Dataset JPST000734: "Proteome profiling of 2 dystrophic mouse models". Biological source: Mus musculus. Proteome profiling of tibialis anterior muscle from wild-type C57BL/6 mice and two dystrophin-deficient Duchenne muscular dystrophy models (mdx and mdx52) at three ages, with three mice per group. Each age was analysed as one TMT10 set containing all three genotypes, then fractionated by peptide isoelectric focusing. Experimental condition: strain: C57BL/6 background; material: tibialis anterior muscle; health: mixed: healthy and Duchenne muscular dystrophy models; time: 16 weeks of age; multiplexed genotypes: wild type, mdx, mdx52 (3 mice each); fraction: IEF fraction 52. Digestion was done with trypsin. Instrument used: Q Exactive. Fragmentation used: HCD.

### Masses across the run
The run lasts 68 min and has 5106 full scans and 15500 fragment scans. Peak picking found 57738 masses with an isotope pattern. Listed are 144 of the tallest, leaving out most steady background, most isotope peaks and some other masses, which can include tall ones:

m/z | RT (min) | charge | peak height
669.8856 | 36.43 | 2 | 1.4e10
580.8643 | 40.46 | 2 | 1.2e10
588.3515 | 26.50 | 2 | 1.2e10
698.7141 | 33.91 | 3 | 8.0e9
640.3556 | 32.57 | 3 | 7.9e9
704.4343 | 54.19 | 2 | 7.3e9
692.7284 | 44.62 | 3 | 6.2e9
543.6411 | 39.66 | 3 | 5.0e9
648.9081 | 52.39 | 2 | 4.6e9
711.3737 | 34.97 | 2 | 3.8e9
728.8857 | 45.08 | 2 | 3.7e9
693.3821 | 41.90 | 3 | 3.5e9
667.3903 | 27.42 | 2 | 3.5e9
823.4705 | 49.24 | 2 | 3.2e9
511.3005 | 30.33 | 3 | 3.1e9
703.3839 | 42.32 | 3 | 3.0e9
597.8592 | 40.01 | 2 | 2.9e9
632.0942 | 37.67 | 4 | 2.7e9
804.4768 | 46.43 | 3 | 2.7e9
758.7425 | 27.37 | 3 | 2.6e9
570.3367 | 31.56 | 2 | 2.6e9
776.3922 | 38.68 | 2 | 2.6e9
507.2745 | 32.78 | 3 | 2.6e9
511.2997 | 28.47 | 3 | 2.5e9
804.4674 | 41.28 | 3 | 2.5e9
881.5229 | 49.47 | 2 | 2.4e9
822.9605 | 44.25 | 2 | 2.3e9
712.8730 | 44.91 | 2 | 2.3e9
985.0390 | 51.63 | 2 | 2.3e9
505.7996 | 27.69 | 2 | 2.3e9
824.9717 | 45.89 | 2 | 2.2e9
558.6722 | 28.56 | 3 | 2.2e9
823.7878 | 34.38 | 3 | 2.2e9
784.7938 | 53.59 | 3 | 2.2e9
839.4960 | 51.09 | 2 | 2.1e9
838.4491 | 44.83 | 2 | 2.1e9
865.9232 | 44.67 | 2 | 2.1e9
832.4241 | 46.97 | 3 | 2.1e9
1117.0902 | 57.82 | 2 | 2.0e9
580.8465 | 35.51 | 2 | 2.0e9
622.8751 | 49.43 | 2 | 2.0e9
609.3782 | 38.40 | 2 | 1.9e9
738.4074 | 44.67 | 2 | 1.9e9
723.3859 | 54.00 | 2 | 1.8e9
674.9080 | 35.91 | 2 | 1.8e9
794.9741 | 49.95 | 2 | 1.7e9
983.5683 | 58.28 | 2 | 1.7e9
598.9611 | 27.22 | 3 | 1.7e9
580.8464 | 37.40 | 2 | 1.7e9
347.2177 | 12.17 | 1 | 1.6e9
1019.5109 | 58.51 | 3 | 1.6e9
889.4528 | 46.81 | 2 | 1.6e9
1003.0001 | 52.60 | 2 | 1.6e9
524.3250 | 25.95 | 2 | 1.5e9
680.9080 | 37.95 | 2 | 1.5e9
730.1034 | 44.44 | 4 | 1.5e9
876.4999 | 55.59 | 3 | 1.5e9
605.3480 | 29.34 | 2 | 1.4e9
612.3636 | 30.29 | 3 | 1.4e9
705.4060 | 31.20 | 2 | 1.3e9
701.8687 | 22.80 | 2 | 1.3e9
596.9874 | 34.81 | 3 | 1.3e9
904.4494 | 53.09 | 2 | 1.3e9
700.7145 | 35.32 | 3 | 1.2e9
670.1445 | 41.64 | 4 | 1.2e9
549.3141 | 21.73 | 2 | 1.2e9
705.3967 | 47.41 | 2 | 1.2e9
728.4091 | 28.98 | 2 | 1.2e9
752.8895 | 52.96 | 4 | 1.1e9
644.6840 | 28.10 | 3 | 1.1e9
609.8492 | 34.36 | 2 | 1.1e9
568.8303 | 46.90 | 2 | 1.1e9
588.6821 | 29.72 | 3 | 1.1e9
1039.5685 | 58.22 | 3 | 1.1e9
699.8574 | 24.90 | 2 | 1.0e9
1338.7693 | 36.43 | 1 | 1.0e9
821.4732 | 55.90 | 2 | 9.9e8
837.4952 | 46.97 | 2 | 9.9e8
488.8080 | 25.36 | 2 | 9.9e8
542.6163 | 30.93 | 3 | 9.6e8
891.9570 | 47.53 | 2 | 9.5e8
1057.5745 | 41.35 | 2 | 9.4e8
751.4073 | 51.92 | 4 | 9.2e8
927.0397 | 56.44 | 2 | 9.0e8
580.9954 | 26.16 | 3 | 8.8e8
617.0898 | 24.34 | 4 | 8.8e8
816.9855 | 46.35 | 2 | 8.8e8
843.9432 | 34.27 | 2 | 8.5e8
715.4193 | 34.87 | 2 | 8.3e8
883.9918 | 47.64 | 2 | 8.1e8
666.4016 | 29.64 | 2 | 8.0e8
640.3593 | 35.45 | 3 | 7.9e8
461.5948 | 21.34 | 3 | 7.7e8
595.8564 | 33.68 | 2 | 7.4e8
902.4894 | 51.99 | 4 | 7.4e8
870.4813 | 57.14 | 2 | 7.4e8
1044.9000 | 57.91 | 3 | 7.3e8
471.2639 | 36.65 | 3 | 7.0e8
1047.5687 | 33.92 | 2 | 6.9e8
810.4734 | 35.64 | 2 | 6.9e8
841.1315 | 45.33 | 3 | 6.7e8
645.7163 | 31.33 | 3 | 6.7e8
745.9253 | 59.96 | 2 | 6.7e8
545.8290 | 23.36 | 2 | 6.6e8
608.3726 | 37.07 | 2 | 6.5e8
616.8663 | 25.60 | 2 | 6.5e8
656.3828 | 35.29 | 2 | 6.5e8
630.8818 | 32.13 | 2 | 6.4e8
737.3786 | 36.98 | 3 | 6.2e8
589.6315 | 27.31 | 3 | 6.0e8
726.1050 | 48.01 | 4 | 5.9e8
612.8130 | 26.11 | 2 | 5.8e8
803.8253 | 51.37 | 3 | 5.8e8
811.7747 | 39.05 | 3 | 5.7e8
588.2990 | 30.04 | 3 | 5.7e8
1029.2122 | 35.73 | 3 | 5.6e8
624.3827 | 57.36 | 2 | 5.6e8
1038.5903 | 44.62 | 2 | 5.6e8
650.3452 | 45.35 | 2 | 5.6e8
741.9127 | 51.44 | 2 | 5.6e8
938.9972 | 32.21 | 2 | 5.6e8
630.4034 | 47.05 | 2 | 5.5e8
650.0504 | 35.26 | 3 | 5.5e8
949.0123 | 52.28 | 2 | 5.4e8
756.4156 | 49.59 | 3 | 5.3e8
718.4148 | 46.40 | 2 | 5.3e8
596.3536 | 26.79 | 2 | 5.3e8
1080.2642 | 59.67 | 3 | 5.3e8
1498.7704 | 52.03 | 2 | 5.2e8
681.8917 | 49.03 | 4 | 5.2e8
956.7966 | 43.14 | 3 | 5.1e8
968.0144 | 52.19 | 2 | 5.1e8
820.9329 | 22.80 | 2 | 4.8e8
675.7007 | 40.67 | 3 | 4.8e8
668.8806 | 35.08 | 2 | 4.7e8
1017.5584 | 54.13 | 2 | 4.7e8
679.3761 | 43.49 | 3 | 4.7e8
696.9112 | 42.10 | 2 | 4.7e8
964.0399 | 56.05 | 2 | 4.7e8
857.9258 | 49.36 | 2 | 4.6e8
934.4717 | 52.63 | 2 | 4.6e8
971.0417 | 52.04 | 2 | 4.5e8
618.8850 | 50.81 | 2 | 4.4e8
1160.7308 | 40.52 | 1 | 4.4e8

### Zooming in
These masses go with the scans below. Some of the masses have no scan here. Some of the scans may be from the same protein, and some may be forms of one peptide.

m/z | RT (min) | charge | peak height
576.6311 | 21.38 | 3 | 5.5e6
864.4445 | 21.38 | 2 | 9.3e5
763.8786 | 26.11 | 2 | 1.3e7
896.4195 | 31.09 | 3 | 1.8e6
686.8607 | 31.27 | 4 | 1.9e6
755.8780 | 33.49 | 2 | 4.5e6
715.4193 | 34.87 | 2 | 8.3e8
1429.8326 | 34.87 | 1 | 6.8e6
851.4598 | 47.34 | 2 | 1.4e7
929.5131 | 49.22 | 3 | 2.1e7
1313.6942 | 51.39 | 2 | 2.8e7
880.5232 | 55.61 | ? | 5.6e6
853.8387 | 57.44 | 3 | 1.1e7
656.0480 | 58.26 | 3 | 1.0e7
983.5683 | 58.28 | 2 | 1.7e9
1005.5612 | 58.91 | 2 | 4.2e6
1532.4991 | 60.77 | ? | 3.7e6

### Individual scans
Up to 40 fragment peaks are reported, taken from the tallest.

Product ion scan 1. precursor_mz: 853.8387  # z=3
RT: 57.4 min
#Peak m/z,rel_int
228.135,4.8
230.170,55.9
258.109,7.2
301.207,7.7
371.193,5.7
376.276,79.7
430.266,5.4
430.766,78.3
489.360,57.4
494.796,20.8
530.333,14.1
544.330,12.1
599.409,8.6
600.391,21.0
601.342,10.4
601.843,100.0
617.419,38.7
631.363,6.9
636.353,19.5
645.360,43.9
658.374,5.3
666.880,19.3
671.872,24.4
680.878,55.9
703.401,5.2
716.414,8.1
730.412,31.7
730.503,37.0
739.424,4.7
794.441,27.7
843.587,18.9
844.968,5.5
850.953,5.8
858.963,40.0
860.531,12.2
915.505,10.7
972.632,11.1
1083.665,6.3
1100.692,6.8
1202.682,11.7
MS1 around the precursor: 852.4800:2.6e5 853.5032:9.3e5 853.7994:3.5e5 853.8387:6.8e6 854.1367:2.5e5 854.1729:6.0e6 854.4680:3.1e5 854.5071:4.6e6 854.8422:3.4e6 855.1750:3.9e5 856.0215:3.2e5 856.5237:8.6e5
Shortlist:
1. (tmt)-ASK(tmt)DQVDSAVQELLQLK(tmt) - 0.99
Fragment matches:
- 376.276: y1
- 489.360: y2
- 617.419: y3
- 730.503: y4
- 843.587: y5
- 972.632: y6
- 1100.692: y7
- 301.207: b1
- 860.531: b4
- 430.766: b4++
- 494.796: b5++
- 544.330: b6++
- 1202.682: b7
- 601.843: b7++
- 645.360: b8++
- 680.878: b9++
- 730.412: b10++
- 794.441: b11++
- 858.963: b12++
- 915.505: b13++
- 599.409: y3-H2O
- 1083.665: y7-NH3
- 636.353: b8-H2O++
- 671.872: b9-H2O++
- 228.135: QV internal
- 258.109: QE internal
- 371.193: QEL internal
- 230.170: intact tag

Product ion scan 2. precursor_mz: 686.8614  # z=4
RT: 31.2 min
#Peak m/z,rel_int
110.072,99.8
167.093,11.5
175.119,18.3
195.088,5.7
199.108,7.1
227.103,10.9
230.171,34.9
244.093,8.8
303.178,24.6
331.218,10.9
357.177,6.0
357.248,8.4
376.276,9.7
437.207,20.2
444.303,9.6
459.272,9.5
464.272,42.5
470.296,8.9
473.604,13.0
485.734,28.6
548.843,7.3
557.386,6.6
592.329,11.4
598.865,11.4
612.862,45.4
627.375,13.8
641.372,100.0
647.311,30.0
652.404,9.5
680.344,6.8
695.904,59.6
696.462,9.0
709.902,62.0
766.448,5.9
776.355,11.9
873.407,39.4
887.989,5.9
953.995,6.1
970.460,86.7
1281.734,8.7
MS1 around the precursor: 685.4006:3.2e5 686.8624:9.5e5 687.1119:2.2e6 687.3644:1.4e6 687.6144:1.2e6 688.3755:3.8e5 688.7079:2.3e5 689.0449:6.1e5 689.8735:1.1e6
Shortlist:
1. (tmt)-TILRPEVGEGHIQDPPESQEQR - 0.99
Fragment matches:
- 175.119: y1
- 303.178: y2
- 647.311: y5
- 776.355: y6
- 873.407: y7
- 437.207: y7++
- 970.460: y8
- 485.734: y8++
- 331.218: b1
- 444.303: b2
- 557.386: b3
- 357.248: b4++
- 470.296: b6++
- 612.862: b9++
- 1281.734: b10
- 641.372: b10++
- 709.902: b11++
- 473.604: b11+++
- 766.448: b12++
- 887.989: b14++
- 592.329: b14+++
- 696.462: b4-NH3
- 167.093: GH-CO internal
- 195.088: GH internal
- 199.108: PE-CO internal
- 227.103: PE internal
- 244.093: QD internal
- 357.177: IQD internal
- 110.072: immonium H
- 230.171: intact tag

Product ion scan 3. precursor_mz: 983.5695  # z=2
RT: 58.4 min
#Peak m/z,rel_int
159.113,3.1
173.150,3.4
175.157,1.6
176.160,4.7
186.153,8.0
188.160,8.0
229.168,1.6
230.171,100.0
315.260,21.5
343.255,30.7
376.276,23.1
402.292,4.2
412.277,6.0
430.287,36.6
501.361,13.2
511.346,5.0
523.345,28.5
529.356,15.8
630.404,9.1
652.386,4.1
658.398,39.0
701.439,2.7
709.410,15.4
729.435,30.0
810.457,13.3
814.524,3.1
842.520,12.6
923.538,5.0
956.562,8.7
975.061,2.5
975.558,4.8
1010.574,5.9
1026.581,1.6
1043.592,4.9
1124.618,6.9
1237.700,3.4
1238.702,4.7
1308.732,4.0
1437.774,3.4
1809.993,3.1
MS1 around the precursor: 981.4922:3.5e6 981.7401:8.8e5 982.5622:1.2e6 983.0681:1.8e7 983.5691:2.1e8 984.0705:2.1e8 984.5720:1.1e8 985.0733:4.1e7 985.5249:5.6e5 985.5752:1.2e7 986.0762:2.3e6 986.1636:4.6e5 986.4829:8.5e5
Shortlist:
1. (tmt)-LSVEALNSLTGEFK(tmt) - 0.99
Fragment matches:
- 376.276: y1
- 523.345: y2
- 652.386: y3
- 709.410: y4
- 810.457: y5
- 923.538: y6
- 1010.574: y7
- 1124.618: y8
- 1237.700: y9
- 1308.732: y10
- 1437.774: y11
- 343.255: b1
- 430.287: b2
- 529.356: b3
- 658.398: b4
- 729.435: b5
- 842.520: b6
- 956.562: b7
- 1043.592: b8
- 412.277: b2-H2O
- 511.346: b3-H2O
- 315.260: a1
- 402.292: a2
- 501.361: a3
- 630.404: a4
- 701.439: a5
- 814.524: a6
- 975.061: p-NH3++
- 230.171: intact tag
- 975.558: p-NH3++ isotope
- 1238.702: y9 isotope

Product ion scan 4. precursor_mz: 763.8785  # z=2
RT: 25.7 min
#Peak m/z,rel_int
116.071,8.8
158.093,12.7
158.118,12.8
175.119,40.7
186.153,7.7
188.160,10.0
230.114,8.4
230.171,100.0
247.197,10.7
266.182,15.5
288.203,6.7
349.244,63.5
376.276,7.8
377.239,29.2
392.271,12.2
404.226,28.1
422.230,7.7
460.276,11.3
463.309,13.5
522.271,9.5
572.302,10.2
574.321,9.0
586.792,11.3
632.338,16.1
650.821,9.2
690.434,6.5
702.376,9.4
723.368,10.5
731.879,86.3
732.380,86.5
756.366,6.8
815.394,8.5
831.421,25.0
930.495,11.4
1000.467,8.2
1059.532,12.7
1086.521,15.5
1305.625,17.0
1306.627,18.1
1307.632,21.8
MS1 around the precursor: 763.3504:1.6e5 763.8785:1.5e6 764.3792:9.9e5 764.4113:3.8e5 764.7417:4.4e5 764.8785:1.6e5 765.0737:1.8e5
Shortlist:
1. (tmt)-FM(ox)NQEVETQR - 0.90
Fragment matches:
- 175.119: y1
- 404.226: y3
- 632.338: y5
- 377.239: b1
- 158.093: y1-NH3
- 1086.521: y9-CH4SO
- 460.276: b2-CH4SO
- 574.321: b3-CH4SO
- 702.376: b4-CH4SO
- 831.421: b5-CH4SO
- 1059.532: b7-CH4SO
- 349.244: a1
- 731.879: p-CH4SO++
- 230.171: intact tag
- 732.380: p-CH4SO++ isotope

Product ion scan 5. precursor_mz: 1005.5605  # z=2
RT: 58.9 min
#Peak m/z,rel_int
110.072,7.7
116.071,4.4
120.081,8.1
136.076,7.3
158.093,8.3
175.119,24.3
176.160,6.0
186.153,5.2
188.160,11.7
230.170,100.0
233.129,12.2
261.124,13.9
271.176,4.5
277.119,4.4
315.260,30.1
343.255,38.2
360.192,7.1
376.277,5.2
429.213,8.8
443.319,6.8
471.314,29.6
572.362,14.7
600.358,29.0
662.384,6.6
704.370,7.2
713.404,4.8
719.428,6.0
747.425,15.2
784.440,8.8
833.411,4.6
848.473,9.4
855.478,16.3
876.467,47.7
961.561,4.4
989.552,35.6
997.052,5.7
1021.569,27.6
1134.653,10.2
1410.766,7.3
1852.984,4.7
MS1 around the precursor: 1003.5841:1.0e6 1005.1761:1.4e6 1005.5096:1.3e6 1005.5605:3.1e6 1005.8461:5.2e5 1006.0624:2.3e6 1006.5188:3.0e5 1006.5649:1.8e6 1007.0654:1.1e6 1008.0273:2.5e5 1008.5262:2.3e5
Shortlist:
1. (tmt)-LQEFELPYVSVTSLR - 0.99
Fragment matches:
- 175.119: y1
- 662.384: y6
- 1021.569: y9
- 1134.653: y10
- 1410.766: y12
- 343.255: b1
- 471.314: b2
- 600.358: b3
- 747.425: b4
- 876.467: b5
- 989.552: b6
- 158.093: y1-NH3
- 271.176: y2-NH3
- 315.260: a1
- 443.319: a2
- 572.362: a3
- 719.428: a4
- 848.473: a5
- 961.561: a6
- 997.052: p-NH3++
- 233.129: PY-CO internal
- 261.124: PY internal
- 277.119: EF internal
- 360.192: PYV internal
- 120.081: immonium F
- 136.076: immonium Y
- 230.170: intact tag

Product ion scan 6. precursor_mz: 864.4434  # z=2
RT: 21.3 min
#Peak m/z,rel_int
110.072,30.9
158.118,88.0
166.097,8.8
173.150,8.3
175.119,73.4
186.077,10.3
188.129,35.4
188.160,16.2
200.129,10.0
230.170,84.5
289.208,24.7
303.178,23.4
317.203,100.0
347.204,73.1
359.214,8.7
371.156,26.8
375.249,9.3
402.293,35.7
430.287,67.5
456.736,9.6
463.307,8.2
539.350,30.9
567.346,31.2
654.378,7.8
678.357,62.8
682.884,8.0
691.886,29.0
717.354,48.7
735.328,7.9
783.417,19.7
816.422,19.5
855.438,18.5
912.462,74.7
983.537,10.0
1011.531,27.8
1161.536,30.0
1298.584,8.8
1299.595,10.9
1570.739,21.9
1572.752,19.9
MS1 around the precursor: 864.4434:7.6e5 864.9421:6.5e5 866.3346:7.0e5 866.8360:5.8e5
Shortlist:
1. (tmt)-SLHSEEVPASDTAR - 0.99
Fragment matches:
- 175.119: y1
- 347.204: y3
- 717.354: y7
- 816.422: y8
- 1161.536: y11
- 317.203: b1
- 430.287: b2
- 567.346: b3
- 654.378: b4
- 783.417: b5
- 912.462: b6
- 1011.531: b7
- 289.208: a1
- 402.293: a2
- 539.350: a3
- 983.537: a7
- 855.438: p-H2O++
- 371.156: PASD internal
- 110.072: immonium H
- 230.170: intact tag

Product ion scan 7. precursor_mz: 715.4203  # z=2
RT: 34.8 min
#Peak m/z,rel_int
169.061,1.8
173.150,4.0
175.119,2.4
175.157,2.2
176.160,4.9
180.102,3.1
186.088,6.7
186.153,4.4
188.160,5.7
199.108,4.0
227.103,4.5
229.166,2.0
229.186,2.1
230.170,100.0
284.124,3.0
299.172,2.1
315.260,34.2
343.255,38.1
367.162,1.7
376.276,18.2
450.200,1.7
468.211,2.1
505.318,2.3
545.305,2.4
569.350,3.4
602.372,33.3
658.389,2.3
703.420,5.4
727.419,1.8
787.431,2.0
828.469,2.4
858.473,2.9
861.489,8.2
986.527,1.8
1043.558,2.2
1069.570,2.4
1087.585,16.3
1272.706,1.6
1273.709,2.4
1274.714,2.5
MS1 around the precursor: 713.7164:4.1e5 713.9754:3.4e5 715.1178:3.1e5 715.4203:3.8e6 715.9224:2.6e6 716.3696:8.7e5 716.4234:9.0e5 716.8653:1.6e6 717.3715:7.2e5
Shortlist:
1. (tmt)-LPEGTTPEK(tmt) - 0.99
Fragment matches:
- 376.276: y1
- 505.318: y2
- 602.372: y3
- 703.420: y4
- 861.489: y6
- 1087.585: y8
- 343.255: b1
- 569.350: b3
- 727.419: b5
- 828.469: b6
- 1069.570: y8-H2O
- 315.260: a1
- 199.108: TP internal
- 227.103: PE internal
- 284.124: PEG internal
- 230.170: intact tag

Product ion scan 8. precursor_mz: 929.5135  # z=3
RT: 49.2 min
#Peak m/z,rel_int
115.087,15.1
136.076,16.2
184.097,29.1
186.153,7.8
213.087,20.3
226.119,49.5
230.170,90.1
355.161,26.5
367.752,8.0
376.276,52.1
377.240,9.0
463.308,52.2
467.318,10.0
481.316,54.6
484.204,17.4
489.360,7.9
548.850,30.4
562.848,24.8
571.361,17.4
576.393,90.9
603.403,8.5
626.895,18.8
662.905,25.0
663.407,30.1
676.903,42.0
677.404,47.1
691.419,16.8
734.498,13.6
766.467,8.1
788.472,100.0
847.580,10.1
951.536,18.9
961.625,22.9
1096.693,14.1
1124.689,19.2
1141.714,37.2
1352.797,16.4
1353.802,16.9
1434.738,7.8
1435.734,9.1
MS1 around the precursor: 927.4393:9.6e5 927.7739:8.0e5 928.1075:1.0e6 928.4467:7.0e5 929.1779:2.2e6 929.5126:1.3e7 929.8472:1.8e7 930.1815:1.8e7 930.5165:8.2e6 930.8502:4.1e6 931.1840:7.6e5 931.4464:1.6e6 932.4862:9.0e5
Shortlist:
1. (tmt)-FK(tmt)LNYK(succ)PQEEYPDLSK(tmt) - 0.90
Fragment matches:
- 376.276: y1
- 463.308: y2
- 576.393: y3
- 691.419: y4
- 788.472: y5
- 951.536: y6
- 1434.738: y10
- 377.240: b1
- 734.498: b2
- 367.752: b2++
- 847.580: b3
- 961.625: b4
- 481.316: b4++
- 1124.689: b5
- 562.848: b5++
- 1352.797: b6
- 676.903: b6++
- 1096.693: a5
- 213.087: PD internal
- 226.119: PQ internal
- 355.161: PQE internal
- 484.204: PQEE internal
- 136.076: immonium Y
- 230.170: intact tag
- 677.404: b6++ isotope
- 1353.802: b6 isotope
- 1435.734: y10 isotope

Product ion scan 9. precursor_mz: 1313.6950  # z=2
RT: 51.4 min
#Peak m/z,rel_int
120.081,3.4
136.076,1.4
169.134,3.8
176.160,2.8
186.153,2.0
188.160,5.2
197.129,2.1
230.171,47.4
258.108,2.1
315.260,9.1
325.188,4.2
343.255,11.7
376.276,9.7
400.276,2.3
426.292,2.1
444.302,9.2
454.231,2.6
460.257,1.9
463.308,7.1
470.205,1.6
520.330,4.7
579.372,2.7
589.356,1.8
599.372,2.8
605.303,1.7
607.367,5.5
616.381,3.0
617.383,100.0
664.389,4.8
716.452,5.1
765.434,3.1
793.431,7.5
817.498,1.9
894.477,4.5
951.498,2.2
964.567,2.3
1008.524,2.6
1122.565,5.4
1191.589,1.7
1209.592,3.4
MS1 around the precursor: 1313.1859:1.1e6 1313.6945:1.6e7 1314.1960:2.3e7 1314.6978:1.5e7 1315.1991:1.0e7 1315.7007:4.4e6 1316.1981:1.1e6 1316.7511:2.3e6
Shortlist:
1. (tmt)-ITYGETGGNSPVQEFTVPGSK(tmt) - 0.99
Fragment matches:
- 376.276: y1
- 463.308: y2
- 520.330: y3
- 617.383: y4
- 716.452: y5
- 817.498: y6
- 964.567: y7
- 343.255: b1
- 444.302: b2
- 607.367: b3
- 664.389: b4
- 793.431: b5
- 894.477: b6
- 951.498: b7
- 1008.524: b8
- 1122.565: b9
- 1209.592: b10
- 599.372: y4-H2O
- 426.292: b2-H2O
- 589.356: b3-H2O
- 1191.589: b10-H2O
- 315.260: a1
- 579.372: a3
- 765.434: a5
- 169.134: PV-CO internal
- 197.129: PV internal
- 258.108: QE internal
- 325.188: PVQ internal
- 454.231: PVQE internal
- 120.081: immonium F
- 136.076: immonium Y
- 230.171: intact tag

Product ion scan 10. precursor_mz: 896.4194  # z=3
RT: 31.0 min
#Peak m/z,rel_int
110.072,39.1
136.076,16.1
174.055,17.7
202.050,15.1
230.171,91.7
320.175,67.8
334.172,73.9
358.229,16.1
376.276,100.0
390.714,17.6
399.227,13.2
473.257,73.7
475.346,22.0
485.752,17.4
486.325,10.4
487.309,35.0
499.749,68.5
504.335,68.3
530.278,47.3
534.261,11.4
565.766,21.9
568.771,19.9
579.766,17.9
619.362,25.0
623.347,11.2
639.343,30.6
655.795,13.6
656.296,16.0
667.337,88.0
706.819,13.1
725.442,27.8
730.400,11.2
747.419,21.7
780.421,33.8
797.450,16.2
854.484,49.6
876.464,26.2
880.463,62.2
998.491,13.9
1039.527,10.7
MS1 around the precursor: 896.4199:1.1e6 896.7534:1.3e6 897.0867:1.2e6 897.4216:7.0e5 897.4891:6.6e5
Shortlist:
1. (tmt)-QDGHLW(diox)C(cam)STTSNYEQDQK(tmt) - 0.90
Fragment matches:
- 376.276: y1
- 504.335: y2
- 619.362: y3
- 747.419: y4
- 876.464: y5
- 1039.527: y6
- 358.229: b1
- 473.257: b2
- 530.278: b3
- 667.337: b4
- 334.172: b4++
- 780.421: b5
- 390.714: b5++
- 998.491: b6
- 499.749: b6++
- 579.766: b7++
- 486.325: y2-H2O
- 487.309: y2-NH3
- 730.400: y4-NH3
- 568.771: y7-NH3++
- 639.343: a4
- 110.072: immonium H
- 136.076: immonium Y
- 230.171: intact tag

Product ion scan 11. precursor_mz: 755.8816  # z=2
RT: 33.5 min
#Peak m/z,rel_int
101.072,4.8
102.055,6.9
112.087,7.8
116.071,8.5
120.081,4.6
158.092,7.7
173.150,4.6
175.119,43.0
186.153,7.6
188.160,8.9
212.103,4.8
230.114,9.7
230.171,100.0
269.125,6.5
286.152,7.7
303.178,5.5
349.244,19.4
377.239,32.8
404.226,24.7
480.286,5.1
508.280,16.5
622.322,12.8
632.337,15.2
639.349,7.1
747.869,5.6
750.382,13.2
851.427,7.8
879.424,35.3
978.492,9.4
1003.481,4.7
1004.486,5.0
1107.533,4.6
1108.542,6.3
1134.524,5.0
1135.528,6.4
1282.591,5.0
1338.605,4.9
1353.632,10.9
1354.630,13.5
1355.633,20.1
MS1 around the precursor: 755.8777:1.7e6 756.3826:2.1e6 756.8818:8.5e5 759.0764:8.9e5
Compared with scan 4, the neutral mass is about 15.99 Da lighter. Recurring here: that scan's b1, y1, y3 and y5.
Shortlist:
1. (tmt)-FMNQEVETQR - 0.99
Fragment matches:
- 175.119: y1
- 303.178: y2
- 404.226: y3
- 632.337: y5
- 1003.481: y8
- 1134.524: y9
- 377.239: b1
- 508.280: b2
- 622.322: b3
- 750.382: b4
- 879.424: b5
- 978.492: b6
- 1107.533: b7
- 158.092: y1-NH3
- 286.152: y2-NH3
- 349.244: a1
- 480.286: a2
- 851.427: a5
- 212.103: TQ-H2O internal
- 230.114: TQ internal
- 101.072: immonium Q
- 102.055: immonium E
- 112.087: immonium R-NH3
- 120.081: immonium F
- 230.171: intact tag
- 1004.486: y8 isotope
- 1108.542: b7 isotope
- 1135.528: y9 isotope

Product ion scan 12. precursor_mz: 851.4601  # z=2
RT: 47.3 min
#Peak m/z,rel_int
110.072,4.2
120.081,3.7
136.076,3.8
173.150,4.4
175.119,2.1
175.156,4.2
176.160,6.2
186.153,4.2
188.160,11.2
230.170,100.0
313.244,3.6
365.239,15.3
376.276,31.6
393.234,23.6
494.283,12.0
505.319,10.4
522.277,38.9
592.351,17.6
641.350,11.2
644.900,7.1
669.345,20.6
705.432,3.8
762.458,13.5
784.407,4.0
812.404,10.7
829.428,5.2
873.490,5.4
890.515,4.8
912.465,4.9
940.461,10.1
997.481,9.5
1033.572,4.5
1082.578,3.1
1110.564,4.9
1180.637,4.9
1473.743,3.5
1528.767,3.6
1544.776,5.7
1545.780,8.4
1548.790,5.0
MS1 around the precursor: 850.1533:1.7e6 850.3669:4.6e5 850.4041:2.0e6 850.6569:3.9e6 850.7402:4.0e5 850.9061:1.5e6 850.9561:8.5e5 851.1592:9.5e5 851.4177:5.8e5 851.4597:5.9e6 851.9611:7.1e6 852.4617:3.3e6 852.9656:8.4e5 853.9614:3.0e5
Shortlist:
1. (tmt)-YEFE(me)QGLSEK(tmt) - 0.90
Fragment matches:
- 376.276: y1
- 505.319: y2
- 592.351: y3
- 705.432: y4
- 762.458: y5
- 890.515: y6
- 1033.572: y7
- 1180.637: y8
- 393.234: b1
- 522.277: b2
- 669.345: b3
- 812.404: b4
- 940.461: b5
- 997.481: b6
- 1110.564: b7
- 873.490: y6-NH3
- 365.239: a1
- 494.283: a2
- 641.350: a3
- 784.407: a4
- 912.465: a5
- 1082.578: a7
- 120.081: immonium F
- 136.076: immonium Y
- 230.170: intact tag

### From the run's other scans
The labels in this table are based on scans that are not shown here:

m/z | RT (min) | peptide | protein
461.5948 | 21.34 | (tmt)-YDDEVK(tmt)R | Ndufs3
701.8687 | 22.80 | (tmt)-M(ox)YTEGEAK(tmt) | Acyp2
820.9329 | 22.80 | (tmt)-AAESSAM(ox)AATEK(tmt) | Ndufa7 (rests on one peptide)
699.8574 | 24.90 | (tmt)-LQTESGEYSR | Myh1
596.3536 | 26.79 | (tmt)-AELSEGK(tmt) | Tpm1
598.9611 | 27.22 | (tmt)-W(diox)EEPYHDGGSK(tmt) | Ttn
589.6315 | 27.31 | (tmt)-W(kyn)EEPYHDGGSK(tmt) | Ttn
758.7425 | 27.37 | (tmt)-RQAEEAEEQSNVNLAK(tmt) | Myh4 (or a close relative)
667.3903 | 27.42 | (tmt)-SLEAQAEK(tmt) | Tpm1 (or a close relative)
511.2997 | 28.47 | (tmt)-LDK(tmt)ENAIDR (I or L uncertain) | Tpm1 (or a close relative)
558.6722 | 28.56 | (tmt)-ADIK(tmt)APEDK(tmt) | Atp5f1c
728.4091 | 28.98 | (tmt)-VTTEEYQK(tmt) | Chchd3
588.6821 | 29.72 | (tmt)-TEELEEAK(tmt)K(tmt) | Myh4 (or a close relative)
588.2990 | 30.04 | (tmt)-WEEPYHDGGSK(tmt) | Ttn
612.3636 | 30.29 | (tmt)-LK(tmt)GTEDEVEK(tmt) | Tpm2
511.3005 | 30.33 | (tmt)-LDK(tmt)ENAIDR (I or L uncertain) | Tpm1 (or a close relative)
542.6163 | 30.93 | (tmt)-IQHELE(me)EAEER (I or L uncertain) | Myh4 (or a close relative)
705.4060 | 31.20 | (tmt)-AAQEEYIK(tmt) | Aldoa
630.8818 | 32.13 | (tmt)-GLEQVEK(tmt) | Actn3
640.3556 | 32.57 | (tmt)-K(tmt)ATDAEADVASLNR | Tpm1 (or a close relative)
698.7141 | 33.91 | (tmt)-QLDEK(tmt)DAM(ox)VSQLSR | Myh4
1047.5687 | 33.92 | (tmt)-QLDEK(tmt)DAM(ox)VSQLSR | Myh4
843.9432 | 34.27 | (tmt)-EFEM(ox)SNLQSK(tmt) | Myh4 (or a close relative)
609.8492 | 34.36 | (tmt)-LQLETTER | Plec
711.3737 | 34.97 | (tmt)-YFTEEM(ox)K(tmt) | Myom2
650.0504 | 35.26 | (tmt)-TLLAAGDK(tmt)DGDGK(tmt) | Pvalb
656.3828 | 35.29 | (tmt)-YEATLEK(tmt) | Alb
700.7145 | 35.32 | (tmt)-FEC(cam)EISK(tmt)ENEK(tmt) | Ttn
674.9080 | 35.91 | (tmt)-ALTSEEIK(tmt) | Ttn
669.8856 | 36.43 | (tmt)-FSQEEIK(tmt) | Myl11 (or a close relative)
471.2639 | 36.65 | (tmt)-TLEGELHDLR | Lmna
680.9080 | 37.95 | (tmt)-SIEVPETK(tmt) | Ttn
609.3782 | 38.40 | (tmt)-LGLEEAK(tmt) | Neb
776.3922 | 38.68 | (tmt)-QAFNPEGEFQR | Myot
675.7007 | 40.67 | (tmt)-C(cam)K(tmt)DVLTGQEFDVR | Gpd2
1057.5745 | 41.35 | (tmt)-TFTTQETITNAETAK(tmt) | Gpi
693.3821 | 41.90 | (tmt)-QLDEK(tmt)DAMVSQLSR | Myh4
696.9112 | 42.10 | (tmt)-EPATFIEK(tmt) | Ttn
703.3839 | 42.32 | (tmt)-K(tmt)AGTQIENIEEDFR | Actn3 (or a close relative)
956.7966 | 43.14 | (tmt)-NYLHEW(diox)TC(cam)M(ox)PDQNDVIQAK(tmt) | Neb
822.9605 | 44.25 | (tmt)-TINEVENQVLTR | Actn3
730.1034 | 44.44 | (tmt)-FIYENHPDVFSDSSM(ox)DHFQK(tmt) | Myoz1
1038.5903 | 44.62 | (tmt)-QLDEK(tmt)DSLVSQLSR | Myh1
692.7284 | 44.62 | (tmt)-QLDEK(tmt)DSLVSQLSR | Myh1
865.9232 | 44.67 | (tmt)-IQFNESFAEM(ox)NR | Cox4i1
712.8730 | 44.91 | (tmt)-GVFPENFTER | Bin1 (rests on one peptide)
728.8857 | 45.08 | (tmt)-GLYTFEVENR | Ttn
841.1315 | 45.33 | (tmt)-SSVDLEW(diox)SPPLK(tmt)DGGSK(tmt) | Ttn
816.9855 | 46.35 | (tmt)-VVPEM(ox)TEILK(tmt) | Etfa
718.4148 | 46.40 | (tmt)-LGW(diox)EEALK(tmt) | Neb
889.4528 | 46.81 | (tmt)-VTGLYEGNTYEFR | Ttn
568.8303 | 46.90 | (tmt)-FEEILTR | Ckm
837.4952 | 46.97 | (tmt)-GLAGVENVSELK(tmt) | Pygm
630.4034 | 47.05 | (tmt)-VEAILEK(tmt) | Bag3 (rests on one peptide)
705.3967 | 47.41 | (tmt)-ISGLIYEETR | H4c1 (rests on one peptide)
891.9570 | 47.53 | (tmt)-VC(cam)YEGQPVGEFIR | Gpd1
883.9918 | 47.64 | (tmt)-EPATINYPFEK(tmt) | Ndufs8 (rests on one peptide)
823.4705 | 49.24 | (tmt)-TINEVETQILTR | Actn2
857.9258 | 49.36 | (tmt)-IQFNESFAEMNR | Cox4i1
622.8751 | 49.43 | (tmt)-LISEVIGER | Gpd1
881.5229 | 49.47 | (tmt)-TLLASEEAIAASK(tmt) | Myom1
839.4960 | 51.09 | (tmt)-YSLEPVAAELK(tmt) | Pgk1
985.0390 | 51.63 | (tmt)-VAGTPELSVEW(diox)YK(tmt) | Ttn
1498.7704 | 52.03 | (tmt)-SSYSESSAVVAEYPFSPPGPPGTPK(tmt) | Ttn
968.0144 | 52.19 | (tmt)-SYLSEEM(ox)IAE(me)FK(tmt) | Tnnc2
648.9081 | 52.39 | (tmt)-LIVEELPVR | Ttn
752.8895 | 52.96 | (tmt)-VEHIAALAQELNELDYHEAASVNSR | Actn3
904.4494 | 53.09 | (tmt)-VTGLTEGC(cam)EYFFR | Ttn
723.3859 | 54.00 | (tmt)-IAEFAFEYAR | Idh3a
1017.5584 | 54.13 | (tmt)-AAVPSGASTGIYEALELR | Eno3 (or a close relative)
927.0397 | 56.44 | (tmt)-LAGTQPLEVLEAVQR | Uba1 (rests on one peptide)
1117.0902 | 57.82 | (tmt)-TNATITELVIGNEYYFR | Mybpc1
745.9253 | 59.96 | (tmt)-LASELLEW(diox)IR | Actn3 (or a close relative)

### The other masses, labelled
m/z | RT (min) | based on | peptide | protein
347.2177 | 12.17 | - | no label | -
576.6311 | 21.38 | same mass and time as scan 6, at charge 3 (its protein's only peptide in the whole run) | (tmt)-SLHSEEVPASDTAR | Iqsec1 (rests on one peptide)
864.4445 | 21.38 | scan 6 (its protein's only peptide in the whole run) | (tmt)-SLHSEEVPASDTAR | Iqsec1 (rests on one peptide)
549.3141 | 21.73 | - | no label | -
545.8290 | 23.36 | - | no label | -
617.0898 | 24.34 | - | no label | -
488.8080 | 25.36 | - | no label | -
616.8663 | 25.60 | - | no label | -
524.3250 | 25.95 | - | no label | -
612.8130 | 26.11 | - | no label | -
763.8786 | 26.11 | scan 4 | (tmt)-FM(ox)NQEVETQR | Lama5
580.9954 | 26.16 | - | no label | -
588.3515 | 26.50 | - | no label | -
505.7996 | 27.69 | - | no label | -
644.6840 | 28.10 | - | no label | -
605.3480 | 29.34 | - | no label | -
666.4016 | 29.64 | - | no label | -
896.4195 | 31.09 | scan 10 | (tmt)-QDGHLW(diox)C(cam)STTSNYEQDQK(tmt) | Fn1
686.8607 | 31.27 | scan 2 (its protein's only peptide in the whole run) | (tmt)-TILRPEVGEGHIQDPPESQEQR | Gemin7 (rests on one peptide)
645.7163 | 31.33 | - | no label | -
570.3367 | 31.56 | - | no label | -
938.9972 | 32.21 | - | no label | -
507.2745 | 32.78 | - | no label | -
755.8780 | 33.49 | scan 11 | (tmt)-FMNQEVETQR | Lama5
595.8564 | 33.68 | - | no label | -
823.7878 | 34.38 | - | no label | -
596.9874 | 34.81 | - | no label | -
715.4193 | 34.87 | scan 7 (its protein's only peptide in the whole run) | (tmt)-LPEGTTPEK(tmt) | Tf (rests on one peptide)
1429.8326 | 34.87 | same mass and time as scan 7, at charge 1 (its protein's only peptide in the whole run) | (tmt)-LPEGTTPEK(tmt) | Tf (rests on one peptide)
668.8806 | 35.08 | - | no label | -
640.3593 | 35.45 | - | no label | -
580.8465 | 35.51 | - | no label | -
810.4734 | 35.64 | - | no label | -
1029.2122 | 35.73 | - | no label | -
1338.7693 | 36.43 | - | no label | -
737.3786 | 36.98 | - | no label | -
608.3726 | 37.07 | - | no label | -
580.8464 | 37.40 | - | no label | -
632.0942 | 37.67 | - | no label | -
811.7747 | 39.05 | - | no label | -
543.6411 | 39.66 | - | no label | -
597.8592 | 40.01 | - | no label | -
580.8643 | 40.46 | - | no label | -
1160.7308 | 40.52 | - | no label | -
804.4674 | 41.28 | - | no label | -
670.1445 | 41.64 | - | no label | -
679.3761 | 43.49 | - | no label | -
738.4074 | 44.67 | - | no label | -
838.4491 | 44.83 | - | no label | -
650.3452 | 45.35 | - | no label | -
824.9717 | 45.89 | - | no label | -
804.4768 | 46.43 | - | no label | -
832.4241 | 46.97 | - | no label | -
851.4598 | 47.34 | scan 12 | (tmt)-YEFE(me)QGLSEK(tmt) | Immt
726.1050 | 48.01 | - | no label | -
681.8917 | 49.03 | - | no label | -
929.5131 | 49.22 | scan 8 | (tmt)-FK(tmt)LNYK(succ)PQEEYPDLSK(tmt) | Ckm
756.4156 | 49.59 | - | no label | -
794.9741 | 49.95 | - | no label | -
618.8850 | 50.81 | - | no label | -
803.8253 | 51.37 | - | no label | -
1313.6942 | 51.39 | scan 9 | (tmt)-ITYGETGGNSPVQEFTVPGSK(tmt) | Fn1
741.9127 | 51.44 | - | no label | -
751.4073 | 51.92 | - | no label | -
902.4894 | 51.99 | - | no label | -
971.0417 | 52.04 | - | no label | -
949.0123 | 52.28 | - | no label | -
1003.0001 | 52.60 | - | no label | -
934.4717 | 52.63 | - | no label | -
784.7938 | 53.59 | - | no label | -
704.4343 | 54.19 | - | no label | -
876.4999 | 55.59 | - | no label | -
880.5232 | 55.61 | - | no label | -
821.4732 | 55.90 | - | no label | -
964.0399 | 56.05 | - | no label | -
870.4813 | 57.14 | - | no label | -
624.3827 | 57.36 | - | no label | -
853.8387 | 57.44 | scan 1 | (tmt)-ASK(tmt)DQVDSAVQELLQLK(tmt) | Eprs1
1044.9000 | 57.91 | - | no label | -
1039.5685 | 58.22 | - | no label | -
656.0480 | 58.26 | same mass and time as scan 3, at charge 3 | (tmt)-LSVEALNSLTGEFK(tmt) | Ckm
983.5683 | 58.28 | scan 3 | (tmt)-LSVEALNSLTGEFK(tmt) | Ckm
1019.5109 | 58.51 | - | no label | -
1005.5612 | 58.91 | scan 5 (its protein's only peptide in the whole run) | (tmt)-LQEFELPYVSVTSLR | Snx17 (rests on one peptide)
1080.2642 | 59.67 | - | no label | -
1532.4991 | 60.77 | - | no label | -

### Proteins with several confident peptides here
- Scans 3 and 8: 2 peptides of Creatine kinase M-type (Ckm, P07310). These scans cover residues 10-25 and 157-170 of its 381 residues.
- Scans 9 and 10: 2 peptides of Fibronectin (Fn1, P11276). These scans cover residues 380-397 and 1570-1590 of its 2477 residues.